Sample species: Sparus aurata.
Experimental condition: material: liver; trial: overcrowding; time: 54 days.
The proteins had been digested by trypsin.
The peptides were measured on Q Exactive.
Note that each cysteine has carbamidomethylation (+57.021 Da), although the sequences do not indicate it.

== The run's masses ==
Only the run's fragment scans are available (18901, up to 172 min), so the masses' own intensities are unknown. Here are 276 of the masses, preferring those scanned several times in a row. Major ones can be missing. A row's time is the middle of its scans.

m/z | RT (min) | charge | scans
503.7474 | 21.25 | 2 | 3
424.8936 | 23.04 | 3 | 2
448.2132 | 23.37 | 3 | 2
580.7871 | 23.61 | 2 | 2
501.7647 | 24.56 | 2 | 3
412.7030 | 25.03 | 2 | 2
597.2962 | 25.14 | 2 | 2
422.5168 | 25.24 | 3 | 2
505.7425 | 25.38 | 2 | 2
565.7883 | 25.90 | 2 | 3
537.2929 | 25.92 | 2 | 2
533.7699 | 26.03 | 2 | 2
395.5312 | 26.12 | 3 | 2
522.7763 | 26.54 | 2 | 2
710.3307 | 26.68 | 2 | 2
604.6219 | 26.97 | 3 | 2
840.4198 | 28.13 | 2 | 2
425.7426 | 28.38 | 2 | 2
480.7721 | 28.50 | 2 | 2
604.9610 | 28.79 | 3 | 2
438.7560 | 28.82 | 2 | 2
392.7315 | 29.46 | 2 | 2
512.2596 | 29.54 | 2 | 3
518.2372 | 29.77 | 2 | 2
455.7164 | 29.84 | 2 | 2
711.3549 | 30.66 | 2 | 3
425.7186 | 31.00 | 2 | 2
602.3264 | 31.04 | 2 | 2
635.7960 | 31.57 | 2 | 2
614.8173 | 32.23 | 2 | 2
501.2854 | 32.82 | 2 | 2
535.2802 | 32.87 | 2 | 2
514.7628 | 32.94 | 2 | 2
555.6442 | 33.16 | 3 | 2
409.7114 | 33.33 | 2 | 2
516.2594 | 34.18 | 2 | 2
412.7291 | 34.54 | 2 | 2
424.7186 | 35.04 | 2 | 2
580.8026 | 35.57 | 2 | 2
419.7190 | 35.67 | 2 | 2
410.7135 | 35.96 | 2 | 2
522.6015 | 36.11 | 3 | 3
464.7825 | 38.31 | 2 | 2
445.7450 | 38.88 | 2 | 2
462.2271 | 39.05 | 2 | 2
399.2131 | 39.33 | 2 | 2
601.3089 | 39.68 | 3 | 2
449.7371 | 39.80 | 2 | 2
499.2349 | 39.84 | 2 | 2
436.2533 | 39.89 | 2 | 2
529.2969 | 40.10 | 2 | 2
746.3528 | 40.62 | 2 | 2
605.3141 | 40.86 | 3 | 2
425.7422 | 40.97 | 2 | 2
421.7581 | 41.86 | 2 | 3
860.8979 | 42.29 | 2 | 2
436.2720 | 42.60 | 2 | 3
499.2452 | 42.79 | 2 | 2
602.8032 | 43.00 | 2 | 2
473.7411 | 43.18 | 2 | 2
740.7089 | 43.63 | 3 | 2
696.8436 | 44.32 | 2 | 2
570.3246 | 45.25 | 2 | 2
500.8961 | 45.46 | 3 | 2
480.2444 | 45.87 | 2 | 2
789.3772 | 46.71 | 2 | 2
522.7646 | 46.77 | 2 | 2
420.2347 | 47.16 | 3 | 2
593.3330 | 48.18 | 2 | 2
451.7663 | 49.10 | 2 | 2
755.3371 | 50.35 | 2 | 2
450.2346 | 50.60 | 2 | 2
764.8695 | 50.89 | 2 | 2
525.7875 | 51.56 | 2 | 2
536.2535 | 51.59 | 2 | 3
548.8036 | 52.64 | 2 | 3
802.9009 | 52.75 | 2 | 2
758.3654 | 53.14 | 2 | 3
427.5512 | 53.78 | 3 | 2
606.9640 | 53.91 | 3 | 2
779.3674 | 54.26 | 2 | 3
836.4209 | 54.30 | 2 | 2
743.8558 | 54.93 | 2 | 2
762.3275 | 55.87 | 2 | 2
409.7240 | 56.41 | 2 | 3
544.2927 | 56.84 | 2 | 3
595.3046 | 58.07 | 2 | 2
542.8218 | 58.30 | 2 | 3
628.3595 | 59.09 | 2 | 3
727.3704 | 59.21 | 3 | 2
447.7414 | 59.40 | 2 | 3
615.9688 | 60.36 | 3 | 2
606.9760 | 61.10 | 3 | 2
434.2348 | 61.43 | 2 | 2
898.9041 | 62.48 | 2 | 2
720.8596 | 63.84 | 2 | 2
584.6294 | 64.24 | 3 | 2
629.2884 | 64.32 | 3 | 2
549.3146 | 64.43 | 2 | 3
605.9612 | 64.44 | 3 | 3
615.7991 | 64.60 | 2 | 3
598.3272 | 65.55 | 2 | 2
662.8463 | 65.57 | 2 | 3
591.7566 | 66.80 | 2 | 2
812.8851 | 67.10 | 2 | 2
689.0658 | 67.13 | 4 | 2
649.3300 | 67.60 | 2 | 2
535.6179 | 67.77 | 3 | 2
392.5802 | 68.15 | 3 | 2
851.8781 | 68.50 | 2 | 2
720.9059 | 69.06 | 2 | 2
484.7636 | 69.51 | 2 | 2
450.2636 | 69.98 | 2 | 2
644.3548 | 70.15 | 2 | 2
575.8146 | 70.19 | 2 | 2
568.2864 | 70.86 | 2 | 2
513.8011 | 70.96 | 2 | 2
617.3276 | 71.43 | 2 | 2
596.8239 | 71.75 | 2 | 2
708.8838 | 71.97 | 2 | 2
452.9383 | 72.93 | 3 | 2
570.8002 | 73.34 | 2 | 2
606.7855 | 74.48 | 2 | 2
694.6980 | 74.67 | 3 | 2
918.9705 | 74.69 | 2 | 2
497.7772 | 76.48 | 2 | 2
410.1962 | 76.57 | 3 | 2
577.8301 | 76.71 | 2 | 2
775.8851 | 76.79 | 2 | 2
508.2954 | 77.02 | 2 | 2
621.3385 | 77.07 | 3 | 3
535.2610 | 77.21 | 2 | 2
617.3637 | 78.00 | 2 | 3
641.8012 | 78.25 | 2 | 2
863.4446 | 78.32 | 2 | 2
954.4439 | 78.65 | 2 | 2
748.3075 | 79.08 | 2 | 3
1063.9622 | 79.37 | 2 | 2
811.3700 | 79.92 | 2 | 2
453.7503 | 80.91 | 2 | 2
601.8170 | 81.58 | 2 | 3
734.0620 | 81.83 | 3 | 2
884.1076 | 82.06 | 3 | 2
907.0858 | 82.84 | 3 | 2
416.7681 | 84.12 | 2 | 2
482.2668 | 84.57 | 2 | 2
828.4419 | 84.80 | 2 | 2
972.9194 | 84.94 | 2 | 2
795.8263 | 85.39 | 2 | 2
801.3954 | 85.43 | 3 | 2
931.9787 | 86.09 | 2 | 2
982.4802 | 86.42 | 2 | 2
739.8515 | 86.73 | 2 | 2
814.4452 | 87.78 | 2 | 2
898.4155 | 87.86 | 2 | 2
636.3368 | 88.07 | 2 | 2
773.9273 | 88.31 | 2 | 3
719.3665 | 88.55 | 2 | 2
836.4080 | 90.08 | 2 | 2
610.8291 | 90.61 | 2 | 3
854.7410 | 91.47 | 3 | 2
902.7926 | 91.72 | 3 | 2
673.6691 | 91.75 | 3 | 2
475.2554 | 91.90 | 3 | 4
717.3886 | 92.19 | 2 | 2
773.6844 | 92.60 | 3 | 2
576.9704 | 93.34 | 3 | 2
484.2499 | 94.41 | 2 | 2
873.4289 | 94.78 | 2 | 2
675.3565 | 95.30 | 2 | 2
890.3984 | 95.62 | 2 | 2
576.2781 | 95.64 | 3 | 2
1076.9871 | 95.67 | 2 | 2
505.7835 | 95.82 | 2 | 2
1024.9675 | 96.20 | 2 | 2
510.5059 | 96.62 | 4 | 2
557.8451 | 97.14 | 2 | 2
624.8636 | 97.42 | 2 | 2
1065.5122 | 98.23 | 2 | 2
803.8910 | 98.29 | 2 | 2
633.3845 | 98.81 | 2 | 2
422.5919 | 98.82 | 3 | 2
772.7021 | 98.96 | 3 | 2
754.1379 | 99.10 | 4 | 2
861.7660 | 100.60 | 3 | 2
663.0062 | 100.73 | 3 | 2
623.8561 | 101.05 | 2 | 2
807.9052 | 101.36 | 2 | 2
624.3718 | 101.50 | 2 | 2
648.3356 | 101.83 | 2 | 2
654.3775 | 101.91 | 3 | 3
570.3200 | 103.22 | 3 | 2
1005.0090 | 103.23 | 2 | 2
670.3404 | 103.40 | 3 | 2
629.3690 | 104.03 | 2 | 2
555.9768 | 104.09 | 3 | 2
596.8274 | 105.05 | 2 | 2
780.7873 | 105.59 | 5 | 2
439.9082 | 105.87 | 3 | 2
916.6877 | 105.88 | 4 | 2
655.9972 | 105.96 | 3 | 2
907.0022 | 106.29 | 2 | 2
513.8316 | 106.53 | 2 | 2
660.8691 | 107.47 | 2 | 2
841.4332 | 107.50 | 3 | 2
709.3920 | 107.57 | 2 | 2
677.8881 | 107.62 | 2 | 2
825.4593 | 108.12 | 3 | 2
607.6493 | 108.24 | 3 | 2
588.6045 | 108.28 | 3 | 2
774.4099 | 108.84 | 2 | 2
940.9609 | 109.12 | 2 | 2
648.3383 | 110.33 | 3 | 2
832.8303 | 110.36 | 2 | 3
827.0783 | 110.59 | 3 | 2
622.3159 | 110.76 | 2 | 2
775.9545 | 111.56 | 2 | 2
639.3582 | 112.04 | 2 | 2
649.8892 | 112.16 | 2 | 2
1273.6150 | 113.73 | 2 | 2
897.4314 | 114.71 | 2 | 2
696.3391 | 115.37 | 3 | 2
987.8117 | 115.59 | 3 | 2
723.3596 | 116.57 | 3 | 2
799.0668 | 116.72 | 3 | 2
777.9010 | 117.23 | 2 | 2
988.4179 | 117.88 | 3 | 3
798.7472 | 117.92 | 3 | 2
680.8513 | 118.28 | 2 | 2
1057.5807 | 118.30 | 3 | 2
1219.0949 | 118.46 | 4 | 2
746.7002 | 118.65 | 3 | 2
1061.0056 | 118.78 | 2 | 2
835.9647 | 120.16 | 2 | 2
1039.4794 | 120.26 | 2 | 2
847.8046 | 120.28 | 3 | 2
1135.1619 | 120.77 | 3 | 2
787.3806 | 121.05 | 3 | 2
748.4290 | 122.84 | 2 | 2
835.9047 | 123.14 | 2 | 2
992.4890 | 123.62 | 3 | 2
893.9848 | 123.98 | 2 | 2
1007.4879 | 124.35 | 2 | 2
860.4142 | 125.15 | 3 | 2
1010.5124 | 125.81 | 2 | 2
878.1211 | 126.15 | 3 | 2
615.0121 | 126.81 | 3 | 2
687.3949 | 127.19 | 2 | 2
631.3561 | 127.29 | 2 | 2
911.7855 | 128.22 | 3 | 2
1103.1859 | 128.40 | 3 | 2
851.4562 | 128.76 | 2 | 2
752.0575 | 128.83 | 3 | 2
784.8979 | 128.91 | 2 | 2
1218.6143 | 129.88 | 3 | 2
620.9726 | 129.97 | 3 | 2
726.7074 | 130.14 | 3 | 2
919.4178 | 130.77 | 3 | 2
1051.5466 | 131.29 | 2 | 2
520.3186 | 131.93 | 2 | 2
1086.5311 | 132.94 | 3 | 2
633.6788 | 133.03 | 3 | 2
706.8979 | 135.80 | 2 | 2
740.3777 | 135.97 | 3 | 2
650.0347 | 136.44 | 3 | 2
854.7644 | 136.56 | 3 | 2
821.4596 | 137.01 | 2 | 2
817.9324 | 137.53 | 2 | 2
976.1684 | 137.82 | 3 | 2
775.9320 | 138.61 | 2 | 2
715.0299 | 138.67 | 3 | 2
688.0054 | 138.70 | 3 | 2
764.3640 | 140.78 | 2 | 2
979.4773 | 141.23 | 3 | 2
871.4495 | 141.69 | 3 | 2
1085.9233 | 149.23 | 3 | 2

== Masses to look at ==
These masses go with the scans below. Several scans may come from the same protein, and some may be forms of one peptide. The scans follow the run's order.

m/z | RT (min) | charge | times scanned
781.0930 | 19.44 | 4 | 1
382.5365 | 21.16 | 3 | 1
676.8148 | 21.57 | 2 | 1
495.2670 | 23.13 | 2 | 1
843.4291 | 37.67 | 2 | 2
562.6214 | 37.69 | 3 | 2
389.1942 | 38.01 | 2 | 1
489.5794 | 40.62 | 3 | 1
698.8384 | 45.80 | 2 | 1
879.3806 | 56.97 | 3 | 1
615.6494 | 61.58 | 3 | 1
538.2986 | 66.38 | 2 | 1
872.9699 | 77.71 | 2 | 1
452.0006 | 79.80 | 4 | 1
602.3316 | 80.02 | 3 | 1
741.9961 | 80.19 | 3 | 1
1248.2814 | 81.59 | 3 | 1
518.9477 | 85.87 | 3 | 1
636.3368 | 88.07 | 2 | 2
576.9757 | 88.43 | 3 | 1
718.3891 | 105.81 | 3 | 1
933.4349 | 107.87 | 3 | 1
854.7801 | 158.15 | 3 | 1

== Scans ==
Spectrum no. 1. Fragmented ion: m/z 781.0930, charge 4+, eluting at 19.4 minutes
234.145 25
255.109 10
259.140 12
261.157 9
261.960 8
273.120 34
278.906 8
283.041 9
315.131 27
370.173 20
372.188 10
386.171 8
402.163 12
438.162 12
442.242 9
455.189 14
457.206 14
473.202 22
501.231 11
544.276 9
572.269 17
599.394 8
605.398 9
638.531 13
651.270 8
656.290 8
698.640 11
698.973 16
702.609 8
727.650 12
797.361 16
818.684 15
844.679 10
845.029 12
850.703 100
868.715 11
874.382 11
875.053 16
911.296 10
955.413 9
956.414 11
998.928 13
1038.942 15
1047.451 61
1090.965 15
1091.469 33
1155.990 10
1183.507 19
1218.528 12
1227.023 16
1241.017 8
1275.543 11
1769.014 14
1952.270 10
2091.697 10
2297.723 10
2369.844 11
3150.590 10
Candidate sequences:
1) VSGQEAPSGQSPSGSGDQERESERDSGGESK (fairly confident)
From: N-terminal amino-acid N(alpha)-acetyltransferase NatA (NAA10, A0A671XQ41)
Fragment annotation:
mz,ion
850.703,y25+++
1047.451,y20++
273.120,internal SGQ
1091.469,y21++ iso1
315.131,internal GQE
234.145,y2
370.173,internal PSGQ
1183.507,y23++
572.269,b6
698.973,y20+++ iso1
1227.023,y24++
797.361,y14++
1038.942,y20-NH3++
1090.965,y21++
457.206,internal PSGQS
998.928,y19++
1218.528,y24-NH3++
402.163,internal SGQE
727.650,y21+++
1275.543,y25++
698.640,y20+++
874.382,y26+++
501.231,b5
255.109,internal SGQ-H2O
372.188,b4
955.413,y18++
544.276,a6
386.171,internal GQEA

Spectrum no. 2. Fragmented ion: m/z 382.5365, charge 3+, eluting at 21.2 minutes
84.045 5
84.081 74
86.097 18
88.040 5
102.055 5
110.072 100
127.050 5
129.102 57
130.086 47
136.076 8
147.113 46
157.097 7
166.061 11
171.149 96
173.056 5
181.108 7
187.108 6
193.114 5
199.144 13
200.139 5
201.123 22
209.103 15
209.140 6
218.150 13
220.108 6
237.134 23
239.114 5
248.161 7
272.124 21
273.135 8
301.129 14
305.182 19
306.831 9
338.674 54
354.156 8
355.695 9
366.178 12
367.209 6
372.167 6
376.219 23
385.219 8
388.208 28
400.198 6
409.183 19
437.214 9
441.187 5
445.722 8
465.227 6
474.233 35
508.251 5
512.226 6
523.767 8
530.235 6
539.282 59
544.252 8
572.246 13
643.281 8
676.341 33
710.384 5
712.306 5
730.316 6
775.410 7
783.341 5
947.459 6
Candidate sequences:
1) VVGDVHYASAK (confident)
From: C-1-tetrahydrofolate synthase, cytoplasmic (MTHFD1, A0A671XDP2)
Fragment annotation:
mz,ion
110.072,imm(H)
171.149,a2
84.081,imm(K-NH3)
539.282,y5
129.102,y1-H2O
338.674,y6++
130.086,y1-NH3
147.113,y1
474.233,y9++
676.341,y6
388.208,y7++
237.134,internal VH
376.219,y4
201.123,y2-NH3
272.124,internal VGD
305.182,y3
409.183,internal GDVH
301.129,internal HY
218.150,y2
199.144,b2
445.722,y8++
273.135,internal HY-CO
523.767,y10++
136.076,imm(Y)
157.097,internal VG
775.410,y7
947.459,y9
400.198,internal VHY
209.140,internal VH-CO
465.227,y9-H2O++
372.167,internal HYA
88.040,imm(D)
173.056,internal GD
200.139,y2-H2O

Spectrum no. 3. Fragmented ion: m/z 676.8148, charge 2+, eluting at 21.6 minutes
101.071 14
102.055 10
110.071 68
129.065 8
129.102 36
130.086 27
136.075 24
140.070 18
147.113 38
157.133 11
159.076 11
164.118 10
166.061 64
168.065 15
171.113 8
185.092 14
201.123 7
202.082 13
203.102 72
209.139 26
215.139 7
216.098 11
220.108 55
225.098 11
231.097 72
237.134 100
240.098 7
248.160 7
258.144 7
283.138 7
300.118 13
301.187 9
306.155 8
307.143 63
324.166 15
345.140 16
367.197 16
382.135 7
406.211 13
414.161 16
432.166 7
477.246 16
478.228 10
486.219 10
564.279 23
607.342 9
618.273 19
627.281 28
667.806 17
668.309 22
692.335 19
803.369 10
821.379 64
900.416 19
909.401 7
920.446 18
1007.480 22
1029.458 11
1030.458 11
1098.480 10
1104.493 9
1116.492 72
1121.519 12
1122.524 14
Candidate sequences:
1) VHSEGGFGSQGYK (confident)
From: Phenylalanine--tRNA ligase alpha subunit (FARSA, A0A671Y4H1)
Fragment annotation:
mz,ion
237.134,b2
1116.492,y11
110.071,imm(H)
147.113,y1
129.102,y1-H2O
627.281,y12++
130.086,y1-NH3
209.139,a2
136.075,imm(Y)
564.279,y5-H2O
668.309,parent-H2O++ iso1
900.416,y9
618.273,y12-H2O++
667.806,parent-H2O++
367.197,y3
324.166,b3
101.071,imm(Q)
1030.458,y10 iso1
1029.458,y10
102.055,imm(E)
478.228,y4-NH3
1098.480,y11-H2O
306.155,b3-H2O
Apparently also in the isolation window: TENSVEQSAVCK, charge 2, m/z 676.31; its peaks: b2 231.097, y2 307.143, b3 345.140, y3 406.211, y4 477.246, y6 692.335, y7 821.379, y8 920.446, y9 1007.480, y10 1121.519

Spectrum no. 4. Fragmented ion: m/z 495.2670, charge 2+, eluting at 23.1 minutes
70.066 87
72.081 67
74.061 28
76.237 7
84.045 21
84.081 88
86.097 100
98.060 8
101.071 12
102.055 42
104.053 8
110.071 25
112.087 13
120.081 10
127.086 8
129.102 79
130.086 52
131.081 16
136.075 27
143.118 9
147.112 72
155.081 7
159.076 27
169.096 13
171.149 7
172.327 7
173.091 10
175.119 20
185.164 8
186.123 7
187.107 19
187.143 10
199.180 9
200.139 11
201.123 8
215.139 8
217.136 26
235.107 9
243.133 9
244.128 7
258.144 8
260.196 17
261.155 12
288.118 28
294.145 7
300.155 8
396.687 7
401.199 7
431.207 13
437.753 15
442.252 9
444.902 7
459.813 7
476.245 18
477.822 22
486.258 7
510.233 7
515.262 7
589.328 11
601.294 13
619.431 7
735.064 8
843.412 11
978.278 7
Candidate sequences:
1) TGEILSQNK (confident)
From: Nuclear protein localization protein 4 homolog (NPLOC4, A0A671XHQ0)
Fragment annotation:
mz,ion
86.097,imm(L/I)
84.081,imm(K-NH3)
129.102,y1-H2O
147.112,y1
130.086,y1-NH3
102.055,imm(E)
288.118,b3
74.061,a1
159.076,b2
84.045,imm(E-H2O)
476.245,y4
131.081,a2
101.071,imm(Q)
261.155,y2
589.328,y5
843.412,b8
300.155,internal GEI
244.128,y2-NH3
486.258,parent-H2O++
401.199,b4

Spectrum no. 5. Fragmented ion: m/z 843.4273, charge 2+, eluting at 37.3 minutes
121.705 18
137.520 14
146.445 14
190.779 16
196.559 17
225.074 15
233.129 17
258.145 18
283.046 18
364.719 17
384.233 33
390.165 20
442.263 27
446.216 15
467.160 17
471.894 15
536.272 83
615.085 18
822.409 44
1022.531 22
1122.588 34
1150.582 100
Candidate sequences:
1) INRPPEDSIQPYEK (fairly confident)
From: a variant or close relative of UTP--glucose-1-phosphate uridylyltransferase (UGP2, A0A671WT44)
Fragment annotation:
mz,ion
1150.582,b10
536.272,y4
822.409,b7
1122.588,a10
384.233,b3
1022.531,b9
390.165,internal PYE
258.145,y2-H2O
446.216,b8-H2O++

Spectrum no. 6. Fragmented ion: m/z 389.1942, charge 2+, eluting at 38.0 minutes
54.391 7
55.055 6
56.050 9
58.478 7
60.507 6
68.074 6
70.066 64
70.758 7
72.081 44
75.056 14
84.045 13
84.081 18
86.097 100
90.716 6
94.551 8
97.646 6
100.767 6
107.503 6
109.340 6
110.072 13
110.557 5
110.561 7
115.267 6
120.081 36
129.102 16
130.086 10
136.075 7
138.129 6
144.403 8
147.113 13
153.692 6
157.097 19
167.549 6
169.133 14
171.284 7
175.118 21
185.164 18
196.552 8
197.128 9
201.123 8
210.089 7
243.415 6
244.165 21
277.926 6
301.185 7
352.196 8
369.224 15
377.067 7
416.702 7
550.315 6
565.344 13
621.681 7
Candidate sequences: unidentified

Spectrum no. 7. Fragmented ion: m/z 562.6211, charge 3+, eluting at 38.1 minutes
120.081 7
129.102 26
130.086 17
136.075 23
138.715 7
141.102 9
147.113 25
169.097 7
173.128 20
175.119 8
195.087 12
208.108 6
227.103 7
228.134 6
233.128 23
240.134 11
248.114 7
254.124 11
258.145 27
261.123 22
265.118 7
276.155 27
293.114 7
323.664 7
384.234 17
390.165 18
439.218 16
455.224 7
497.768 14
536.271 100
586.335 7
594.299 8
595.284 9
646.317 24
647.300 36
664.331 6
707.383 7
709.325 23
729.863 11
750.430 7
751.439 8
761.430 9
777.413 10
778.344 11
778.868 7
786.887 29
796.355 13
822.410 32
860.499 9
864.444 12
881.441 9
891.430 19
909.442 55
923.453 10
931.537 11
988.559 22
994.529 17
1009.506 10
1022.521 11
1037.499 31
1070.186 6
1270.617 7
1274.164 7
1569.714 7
Same neutral mass as scan 5, in a different charge state. Recurring here: that scan's b3, b7, b9 and y4.
Candidate sequences:
1) INRPPEDSIQPYEK (confident)
From: a variant or close relative of UTP--glucose-1-phosphate uridylyltransferase (UGP2, A0A671WT44)
Fragment annotation:
mz,ion
536.271,y4
909.442,b8
647.300,y5-NH3
822.410,b7
786.887,y13++
276.155,y2
258.145,y2-H2O
129.102,y1-H2O
147.113,y1
646.317,y5-H2O
233.128,internal PY-CO
136.075,imm(Y)
261.123,internal PY
891.430,b8-H2O
390.165,internal PYE
994.529,a9
384.234,b3
130.086,y1-NH3
439.218,y3
864.444,y7
1022.521,b9
729.863,y12++
777.413,y6
881.441,a8
265.118,internal YE-CO
293.114,internal YE
227.103,internal PE
707.383,b6
455.224,b8++
323.664,y5-H2O++
228.134,b2
664.331,y5

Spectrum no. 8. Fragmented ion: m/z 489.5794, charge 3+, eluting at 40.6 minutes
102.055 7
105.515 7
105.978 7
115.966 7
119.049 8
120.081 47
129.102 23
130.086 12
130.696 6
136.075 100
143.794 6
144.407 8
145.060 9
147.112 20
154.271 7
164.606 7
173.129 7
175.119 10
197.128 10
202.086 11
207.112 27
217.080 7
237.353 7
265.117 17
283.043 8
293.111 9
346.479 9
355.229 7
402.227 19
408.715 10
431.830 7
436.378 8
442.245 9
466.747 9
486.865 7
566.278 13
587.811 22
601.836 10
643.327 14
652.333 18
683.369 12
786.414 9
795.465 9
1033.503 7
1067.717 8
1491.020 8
Candidate sequences:
1) YEELESLSANRR (fairly confident)
From: Spectrin beta chain (SPTBN2, A0A671YL93)
Fragment annotation:
mz,ion
136.075,imm(Y)
587.811,y10++
402.227,y7++
652.333,y11++
265.117,a2
643.327,y11-H2O++
175.119,y1
466.747,y8++
786.414,y7-NH3
293.111,b2
102.055,imm(E)

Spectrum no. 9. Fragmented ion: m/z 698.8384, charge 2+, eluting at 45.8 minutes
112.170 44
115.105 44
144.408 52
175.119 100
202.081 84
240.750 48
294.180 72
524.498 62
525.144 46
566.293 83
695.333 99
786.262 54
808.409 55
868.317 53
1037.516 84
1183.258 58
Candidate sequences:
1) NSGTTQLEVYER (confident)
From: Carcinoembryonic antigen-related cell adhesion molecule 6-like (LOC115568104, A0A671W9P8)
Fragment annotation:
mz,ion
175.119,y1
695.333,y5
202.081,b2
1037.516,y8
566.293,y4
808.409,y6

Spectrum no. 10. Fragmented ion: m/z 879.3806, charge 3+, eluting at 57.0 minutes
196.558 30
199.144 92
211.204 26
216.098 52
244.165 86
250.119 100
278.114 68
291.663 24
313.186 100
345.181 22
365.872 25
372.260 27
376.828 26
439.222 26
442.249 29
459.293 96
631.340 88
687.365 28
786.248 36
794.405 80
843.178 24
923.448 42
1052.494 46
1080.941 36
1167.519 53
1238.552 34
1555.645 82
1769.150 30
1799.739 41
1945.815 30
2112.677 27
Candidate sequences:
1) VVNYSQFNESDDADEEYGDSKPK (confident)
From: Nuclear casein kinase and cyclin-dependent kinase substrate 1a (NUCKS1, A0A671VQ58)
Fragment annotation:
mz,ion
313.186,b3
250.119,internal NY-CO
459.293,y4
199.144,b2
631.340,y6
244.165,y2
1555.645,y14
794.405,y7
278.114,internal NY
1167.519,y10
216.098,internal SQ
1052.494,y9
923.448,y8
1080.941,y19++
1238.552,y11
372.260,y3

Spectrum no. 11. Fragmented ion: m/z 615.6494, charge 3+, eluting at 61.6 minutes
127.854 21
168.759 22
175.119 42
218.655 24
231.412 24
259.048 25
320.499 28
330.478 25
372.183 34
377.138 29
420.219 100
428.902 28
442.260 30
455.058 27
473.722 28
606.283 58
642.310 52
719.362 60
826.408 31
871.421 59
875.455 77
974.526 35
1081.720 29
Candidate sequences:
1) RNWANTQVGVLADGTSR (confident)
From: Alcohol dehydrogenase 5-like (LOC115569221, A0A671YHK2)
Fragment annotation:
mz,ion
420.219,y4
875.455,y9
719.362,y7
871.421,b7
606.283,y6
642.310,b5
175.119,y1
974.526,y10
372.183,b6++

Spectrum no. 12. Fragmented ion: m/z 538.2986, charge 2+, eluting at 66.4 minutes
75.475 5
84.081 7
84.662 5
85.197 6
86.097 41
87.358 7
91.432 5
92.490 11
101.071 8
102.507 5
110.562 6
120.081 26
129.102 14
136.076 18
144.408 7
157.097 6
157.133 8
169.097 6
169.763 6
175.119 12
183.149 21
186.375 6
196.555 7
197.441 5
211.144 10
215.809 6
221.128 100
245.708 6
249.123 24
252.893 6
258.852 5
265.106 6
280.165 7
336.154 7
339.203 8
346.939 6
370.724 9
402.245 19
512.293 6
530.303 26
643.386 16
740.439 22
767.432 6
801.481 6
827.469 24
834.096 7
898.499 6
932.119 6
Candidate sequences:
1) TFSPIQINR (confident)
From: C-1-tetrahydrofolate synthase, cytoplasmic (MTHFD1, A0A671XDP2)
Fragment annotation:
mz,ion
221.128,a2
86.097,imm(L/I)
120.081,imm(F)
530.303,y4
827.469,y7
249.123,b2
740.439,y6
183.149,internal PI-CO
402.245,y3
643.386,y5
175.119,y1
211.144,internal PI
370.724,y6++
101.071,imm(Q)
339.203,internal PIQ
336.154,b3
512.293,y4-H2O

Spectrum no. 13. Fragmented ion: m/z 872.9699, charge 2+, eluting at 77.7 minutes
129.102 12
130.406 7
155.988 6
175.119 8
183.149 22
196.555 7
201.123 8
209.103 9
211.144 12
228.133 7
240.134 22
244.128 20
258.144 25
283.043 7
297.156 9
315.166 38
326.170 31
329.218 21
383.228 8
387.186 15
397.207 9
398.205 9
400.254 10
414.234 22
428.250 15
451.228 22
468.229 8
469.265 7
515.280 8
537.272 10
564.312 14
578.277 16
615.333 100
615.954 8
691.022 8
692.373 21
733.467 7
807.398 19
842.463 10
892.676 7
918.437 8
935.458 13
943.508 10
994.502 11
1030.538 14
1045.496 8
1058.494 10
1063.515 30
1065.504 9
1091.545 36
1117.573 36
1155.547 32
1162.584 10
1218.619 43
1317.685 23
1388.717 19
Candidate sequences:
1) ISGVAVTSSTNLPIEEK (confident)
From: Carcinoembryonic antigen-related cell adhesion molecule 6-like (LOC115568104, A0A671W9P8)
Fragment annotation:
mz,ion
615.333,y5
1218.619,y11
315.166,internal SGVA
1117.573,y10
258.144,b3
1317.685,y12
240.134,b3-H2O
244.128,internal SGV
1388.717,y13
428.250,b5
387.186,y3-H2O
1030.538,y9
129.102,y1-H2O
842.463,y7
943.508,y8
400.254,a5
201.123,b2
228.133,internal GVA

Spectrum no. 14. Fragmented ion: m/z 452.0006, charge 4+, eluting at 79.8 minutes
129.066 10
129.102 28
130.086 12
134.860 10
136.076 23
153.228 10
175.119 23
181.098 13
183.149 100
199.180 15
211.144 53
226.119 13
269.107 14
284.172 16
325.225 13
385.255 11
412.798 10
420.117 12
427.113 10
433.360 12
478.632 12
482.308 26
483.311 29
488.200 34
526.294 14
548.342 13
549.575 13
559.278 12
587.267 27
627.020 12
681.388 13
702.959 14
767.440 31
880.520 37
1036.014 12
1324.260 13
Candidate sequences:
1) DKEDVQPIILQELHK (fairly confident)
From: Renalase, FAD-dependent amine oxidase (RNLS, A0A671XG29)
Fragment annotation:
mz,ion
880.520,y7
488.200,b4
767.440,y6
129.102,y1-H2O
587.267,b5
284.172,y2
526.294,y4
226.119,b2-H2O
130.086,y1-NH3

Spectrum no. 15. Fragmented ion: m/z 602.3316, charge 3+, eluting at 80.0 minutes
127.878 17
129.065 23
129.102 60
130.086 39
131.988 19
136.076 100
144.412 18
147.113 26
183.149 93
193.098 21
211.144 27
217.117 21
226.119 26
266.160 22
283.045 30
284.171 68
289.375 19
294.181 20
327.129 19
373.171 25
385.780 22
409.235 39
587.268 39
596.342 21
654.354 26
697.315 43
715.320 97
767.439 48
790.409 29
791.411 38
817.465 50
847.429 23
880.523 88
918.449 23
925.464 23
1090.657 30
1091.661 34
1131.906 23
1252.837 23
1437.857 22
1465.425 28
The same neutral mass as scan 14, in a different charge state and at about the same time. The peaks in common include that scan's b5, y2, y6 and y7.
Candidate sequences:
1) DKEDVQPIILQELHK (confident)
From: Renalase, FAD-dependent amine oxidase (RNLS, A0A671XG29)
Fragment annotation:
mz,ion
715.320,b6
880.523,y7
284.171,y2
129.102,y1-H2O
767.439,y6
697.315,b6-H2O
587.268,b5
130.086,y1-NH3
1091.661,y9 iso1
1090.657,y9
226.119,b2-H2O
654.354,y5
147.113,y1
373.171,b3
925.464,b8
266.160,y2-H2O

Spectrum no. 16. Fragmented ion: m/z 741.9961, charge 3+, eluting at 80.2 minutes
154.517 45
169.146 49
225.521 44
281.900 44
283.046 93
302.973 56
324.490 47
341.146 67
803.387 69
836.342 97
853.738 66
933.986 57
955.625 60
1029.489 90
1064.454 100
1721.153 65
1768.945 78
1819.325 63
Candidate sequences:
1) DPGPEPQDVEMPEEEAANAAK (tentative)
From: 26S proteasome non-ATPase regulatory subunit 3 (PSMD3, A0A671WHM3), if the peptide is right
Fragment annotation:
mz,ion
1064.454,b10
836.342,b8
1029.489,y10
803.387,y8
341.146,internal PQD

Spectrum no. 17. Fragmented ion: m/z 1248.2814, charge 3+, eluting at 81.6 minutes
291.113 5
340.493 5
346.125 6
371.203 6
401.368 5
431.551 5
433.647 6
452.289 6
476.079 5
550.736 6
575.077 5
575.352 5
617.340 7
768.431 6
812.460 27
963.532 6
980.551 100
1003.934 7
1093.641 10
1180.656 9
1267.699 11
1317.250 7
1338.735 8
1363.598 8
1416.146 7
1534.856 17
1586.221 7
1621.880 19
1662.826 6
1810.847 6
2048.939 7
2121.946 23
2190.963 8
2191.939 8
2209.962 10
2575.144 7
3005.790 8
Candidate sequences:
1) AATEESGTGIRSESETEDTAVSPVASSLPAPVVQQNK (tentative)
From: Apoptosis-inducing factor 1, mitochondrial (AIFM1, A0A671W916), if the peptide is right
Fragment annotation:
mz,ion
980.551,y9
812.460,y7
2121.946,b21
1621.880,y16
1534.856,y15
1267.699,y12
1093.641,y10
1180.656,y11
1338.735,y13
2190.963,b22-H2O
2191.939,b22-NH3
963.532,y9-NH3
371.203,y3-H2O
346.125,internal EES

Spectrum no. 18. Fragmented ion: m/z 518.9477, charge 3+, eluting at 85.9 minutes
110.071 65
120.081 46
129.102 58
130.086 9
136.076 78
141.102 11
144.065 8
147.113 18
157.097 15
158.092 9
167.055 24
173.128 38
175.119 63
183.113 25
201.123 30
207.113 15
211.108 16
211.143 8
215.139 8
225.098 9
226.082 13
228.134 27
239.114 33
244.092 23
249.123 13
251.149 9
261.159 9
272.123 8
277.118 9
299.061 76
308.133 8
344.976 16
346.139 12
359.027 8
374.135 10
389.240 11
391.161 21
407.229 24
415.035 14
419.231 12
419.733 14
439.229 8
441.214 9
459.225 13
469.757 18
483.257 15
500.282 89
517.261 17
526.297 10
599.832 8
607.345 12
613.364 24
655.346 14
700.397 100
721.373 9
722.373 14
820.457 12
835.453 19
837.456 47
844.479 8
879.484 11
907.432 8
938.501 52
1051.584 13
Candidate sequences:
1) LNEFITHSLPLDR (confident)
From: Alcohol dehydrogenase 5-like (LOC115569221, A0A671YHK2)
Fragment annotation:
mz,ion
700.397,y6
500.282,y4
110.071,imm(H)
175.119,y1
938.501,y8
837.456,y7
120.081,imm(F)
173.128,internal SL-CO
239.114,internal TH
201.123,internal SL
228.134,b2
183.113,internal SL-H2O
613.364,y5
244.092,internal NE
391.161,internal NEF
469.757,y8++
211.108,b2-NH3
483.257,y4-NH3
655.346,y11-H2O++
249.123,internal EF-CO
1051.584,y9
226.082,internal NE-H2O
419.231,y7++
526.297,y9++
721.373,y12++
261.159,internal FI
277.118,internal EF
158.092,y1-NH3
225.098,internal HS
439.229,internal ITHS
211.143,internal LP
599.832,y10++
215.139,internal IT

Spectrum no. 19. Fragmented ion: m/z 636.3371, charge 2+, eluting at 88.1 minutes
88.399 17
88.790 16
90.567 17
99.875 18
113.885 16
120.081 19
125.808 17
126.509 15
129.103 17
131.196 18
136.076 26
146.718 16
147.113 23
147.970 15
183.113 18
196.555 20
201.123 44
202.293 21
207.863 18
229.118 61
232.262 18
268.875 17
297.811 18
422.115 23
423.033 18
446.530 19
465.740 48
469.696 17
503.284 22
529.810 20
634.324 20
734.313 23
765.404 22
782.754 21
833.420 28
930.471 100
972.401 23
Candidate sequences:
1) IDIPAGAMLENK (confident)
From: UTP--glucose-1-phosphate uridylyltransferase (UGP2, A0A671WT44)
Fragment annotation:
mz,ion
930.471,y9
229.118,b2
465.740,y9++
201.123,a2
833.420,y8
147.113,y1
503.284,y4
634.324,y5
129.103,y1-H2O

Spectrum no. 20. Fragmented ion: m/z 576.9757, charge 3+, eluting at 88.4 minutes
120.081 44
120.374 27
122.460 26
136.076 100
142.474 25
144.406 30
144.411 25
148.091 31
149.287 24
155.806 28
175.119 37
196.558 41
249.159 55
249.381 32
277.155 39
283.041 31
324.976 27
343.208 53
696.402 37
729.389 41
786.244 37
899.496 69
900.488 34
Candidate sequences:
1) IYIMATHGLLSADAPR (fairly confident)
From: Phosphoribosyl pyrophosphate synthetase associated protein 1 (PRPSAP1, A0A671YLQ3)
Fragment annotation:
mz,ion
136.076,imm(Y)
899.496,y9
249.159,a2
343.208,y3
729.389,y7
277.155,b2
175.119,y1

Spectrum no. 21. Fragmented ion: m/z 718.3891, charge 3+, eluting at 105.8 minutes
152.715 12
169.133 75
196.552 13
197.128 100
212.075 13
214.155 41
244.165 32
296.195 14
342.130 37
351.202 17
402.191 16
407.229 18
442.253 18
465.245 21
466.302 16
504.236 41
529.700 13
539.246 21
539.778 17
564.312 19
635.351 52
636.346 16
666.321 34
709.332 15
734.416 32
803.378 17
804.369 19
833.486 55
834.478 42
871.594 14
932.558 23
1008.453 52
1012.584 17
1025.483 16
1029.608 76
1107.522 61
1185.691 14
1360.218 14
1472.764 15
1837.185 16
Candidate sequences:
1) QIENAQHFGVPVVVAVNGFK (confident)
From: C-1-tetrahydrofolate synthase, cytoplasmic (MTHFD1, A0A671XDP2)
Fragment annotation:
mz,ion
197.128,internal VP
1029.608,y10
169.133,internal VP-CO
1107.522,b10-NH3
833.486,y8
635.351,y6
1008.453,b9-NH3
214.155,a2
504.236,b9-H2O++
666.321,b6-H2O
734.416,y7
932.558,y9
465.245,y4
539.246,b5-NH3
564.312,y5
804.369,b7-NH3
803.378,b7-H2O
351.202,y3
1012.584,y10-NH3
1025.483,b9
402.191,b7-H2O++
466.302,internal PVVVA
296.195,internal VPV
1185.691,y12

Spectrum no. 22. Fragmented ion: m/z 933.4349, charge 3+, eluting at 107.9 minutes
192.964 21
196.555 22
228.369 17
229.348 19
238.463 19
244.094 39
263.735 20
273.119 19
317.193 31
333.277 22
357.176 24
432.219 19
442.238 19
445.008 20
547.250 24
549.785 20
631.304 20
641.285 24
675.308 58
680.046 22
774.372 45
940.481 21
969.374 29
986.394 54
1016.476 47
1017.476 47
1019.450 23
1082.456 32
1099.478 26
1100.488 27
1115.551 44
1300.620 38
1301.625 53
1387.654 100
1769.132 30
Candidate sequences:
1) QHNTFENDIQALSGQVNQVQDDAAR (fairly confident)
From: Spectrin beta chain (SPTBN2, A0A671YL93)
Fragment annotation:
mz,ion
1387.654,y13
675.308,y6
986.394,b8
1301.625,y12 iso1
1017.476,y9 iso1
1016.476,y9
774.372,y7
1115.551,y10
244.094,internal EN
1300.620,y12
1082.456,b9-NH3
317.193,y3
969.374,b8-NH3
1100.488,b9 iso1
1099.478,b9
547.250,y5
357.176,internal DIQ
432.219,y4
273.119,internal SGQ

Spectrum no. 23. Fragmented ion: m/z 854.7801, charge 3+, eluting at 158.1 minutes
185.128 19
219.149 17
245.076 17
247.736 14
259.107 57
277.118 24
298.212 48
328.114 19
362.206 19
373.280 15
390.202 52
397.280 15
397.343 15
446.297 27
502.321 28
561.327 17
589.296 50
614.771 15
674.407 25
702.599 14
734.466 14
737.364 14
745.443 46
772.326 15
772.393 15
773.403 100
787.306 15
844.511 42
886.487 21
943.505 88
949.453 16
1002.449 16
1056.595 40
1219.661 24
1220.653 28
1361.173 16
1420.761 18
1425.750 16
Candidate sequences:
1) IAIIVDDMIDEVEDFVATAEILK (fairly confident)
From: a variant or close relative of Phosphoribosyl pyrophosphate synthetase associated protein 1 (PRPSAP1, A0A671YLQ3)
Fragment annotation:
mz,ion
298.212,b3
745.443,y7
844.511,y8
502.321,y4
674.407,y6
185.128,b2
373.280,y3
397.280,internal AIIV

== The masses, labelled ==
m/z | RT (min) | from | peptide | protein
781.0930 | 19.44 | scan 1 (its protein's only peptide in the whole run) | VSGQEAPSGQSPSGSGDQERESERDSGGESK | NAA10 (rests on one peptide)
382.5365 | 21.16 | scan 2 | VVGDVHYASAK | MTHFD1
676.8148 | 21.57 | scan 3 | VHSEGGFGSQGYK | FARSA
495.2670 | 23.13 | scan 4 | TGEILSQNK | NPLOC4
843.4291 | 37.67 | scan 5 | INRPPEDSIQPYEK | a variant or close relative of UGP2
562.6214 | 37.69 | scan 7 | INRPPEDSIQPYEK | a variant or close relative of UGP2
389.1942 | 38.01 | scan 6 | unlabelled | -
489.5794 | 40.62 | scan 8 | YEELESLSANRR | SPTBN2
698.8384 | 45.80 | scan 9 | NSGTTQLEVYER | Carcinoembryonic antigen-related cell adhesion molecule 6-like (A0A671W9P8)
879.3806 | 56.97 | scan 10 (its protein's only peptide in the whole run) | VVNYSQFNESDDADEEYGDSKPK | NUCKS1 (rests on one peptide)
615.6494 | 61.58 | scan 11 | RNWANTQVGVLADGTSR | Alcohol dehydrogenase 5-like (A0A671YHK2)
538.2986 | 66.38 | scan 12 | TFSPIQINR | MTHFD1
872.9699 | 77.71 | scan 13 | ISGVAVTSSTNLPIEEK | Carcinoembryonic antigen-related cell adhesion molecule 6-like (A0A671W9P8)
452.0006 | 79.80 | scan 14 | DKEDVQPIILQELHK | RNLS
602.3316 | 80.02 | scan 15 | DKEDVQPIILQELHK | RNLS
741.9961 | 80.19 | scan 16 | DPGPEPQDVEMPEEEAANAAK (uncertain) | PSMD3, if the peptide is right
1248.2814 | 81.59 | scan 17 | AATEESGTGIRSESETEDTAVSPVASSLPAPVVQQNK (uncertain) | AIFM1, if the peptide is right
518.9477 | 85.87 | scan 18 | LNEFITHSLPLDR | Alcohol dehydrogenase 5-like (A0A671YHK2)
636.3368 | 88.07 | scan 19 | IDIPAGAMLENK | UGP2
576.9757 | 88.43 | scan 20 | IYIMATHGLLSADAPR | PRPSAP1
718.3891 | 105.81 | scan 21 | QIENAQHFGVPVVVAVNGFK | MTHFD1
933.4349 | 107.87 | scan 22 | QHNTFENDIQALSGQVNQVQDDAAR | SPTBN2
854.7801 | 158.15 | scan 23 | IAIIVDDMIDEVEDFVATAEILK | a variant or close relative of PRPSAP1

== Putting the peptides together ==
- Scans 2, 12 and 21: 3 peptides of C-1-tetrahydrofolate synthase, cytoplasmic (MTHFD1, A0A671XDP2). These scans cover residues 251-261, 487-495 and 740-759 of its 934 residues.
- Scans 5, 7 and 19: 2 peptides of UTP--glucose-1-phosphate uridylyltransferase (UGP2, A0A671WT44) or of its close relatives.
- Scans 8 and 22: 2 peptides of Spectrin beta chain (SPTBN2, A0A671YL93). These scans cover residues 817-828 and 1830-1854 of its 2360 residues.
- Scans 9 and 13: 2 peptides of Carcinoembryonic antigen-related cell adhesion molecule 6-like (LOC115568104, A0A671W9P8). These scans cover residues 111-139 of its 335 residues.
- Scans 11 and 18: 2 peptides of Alcohol dehydrogenase 5-like (LOC115569221, A0A671YHK2). These scans cover residues 149-165 and 377-389 of its 415 residues.
- Scans 20 and 23: 2 peptides of Phosphoribosyl pyrophosphate synthetase associated protein 1 (PRPSAP1, A0A671YLQ3) or of its close relatives.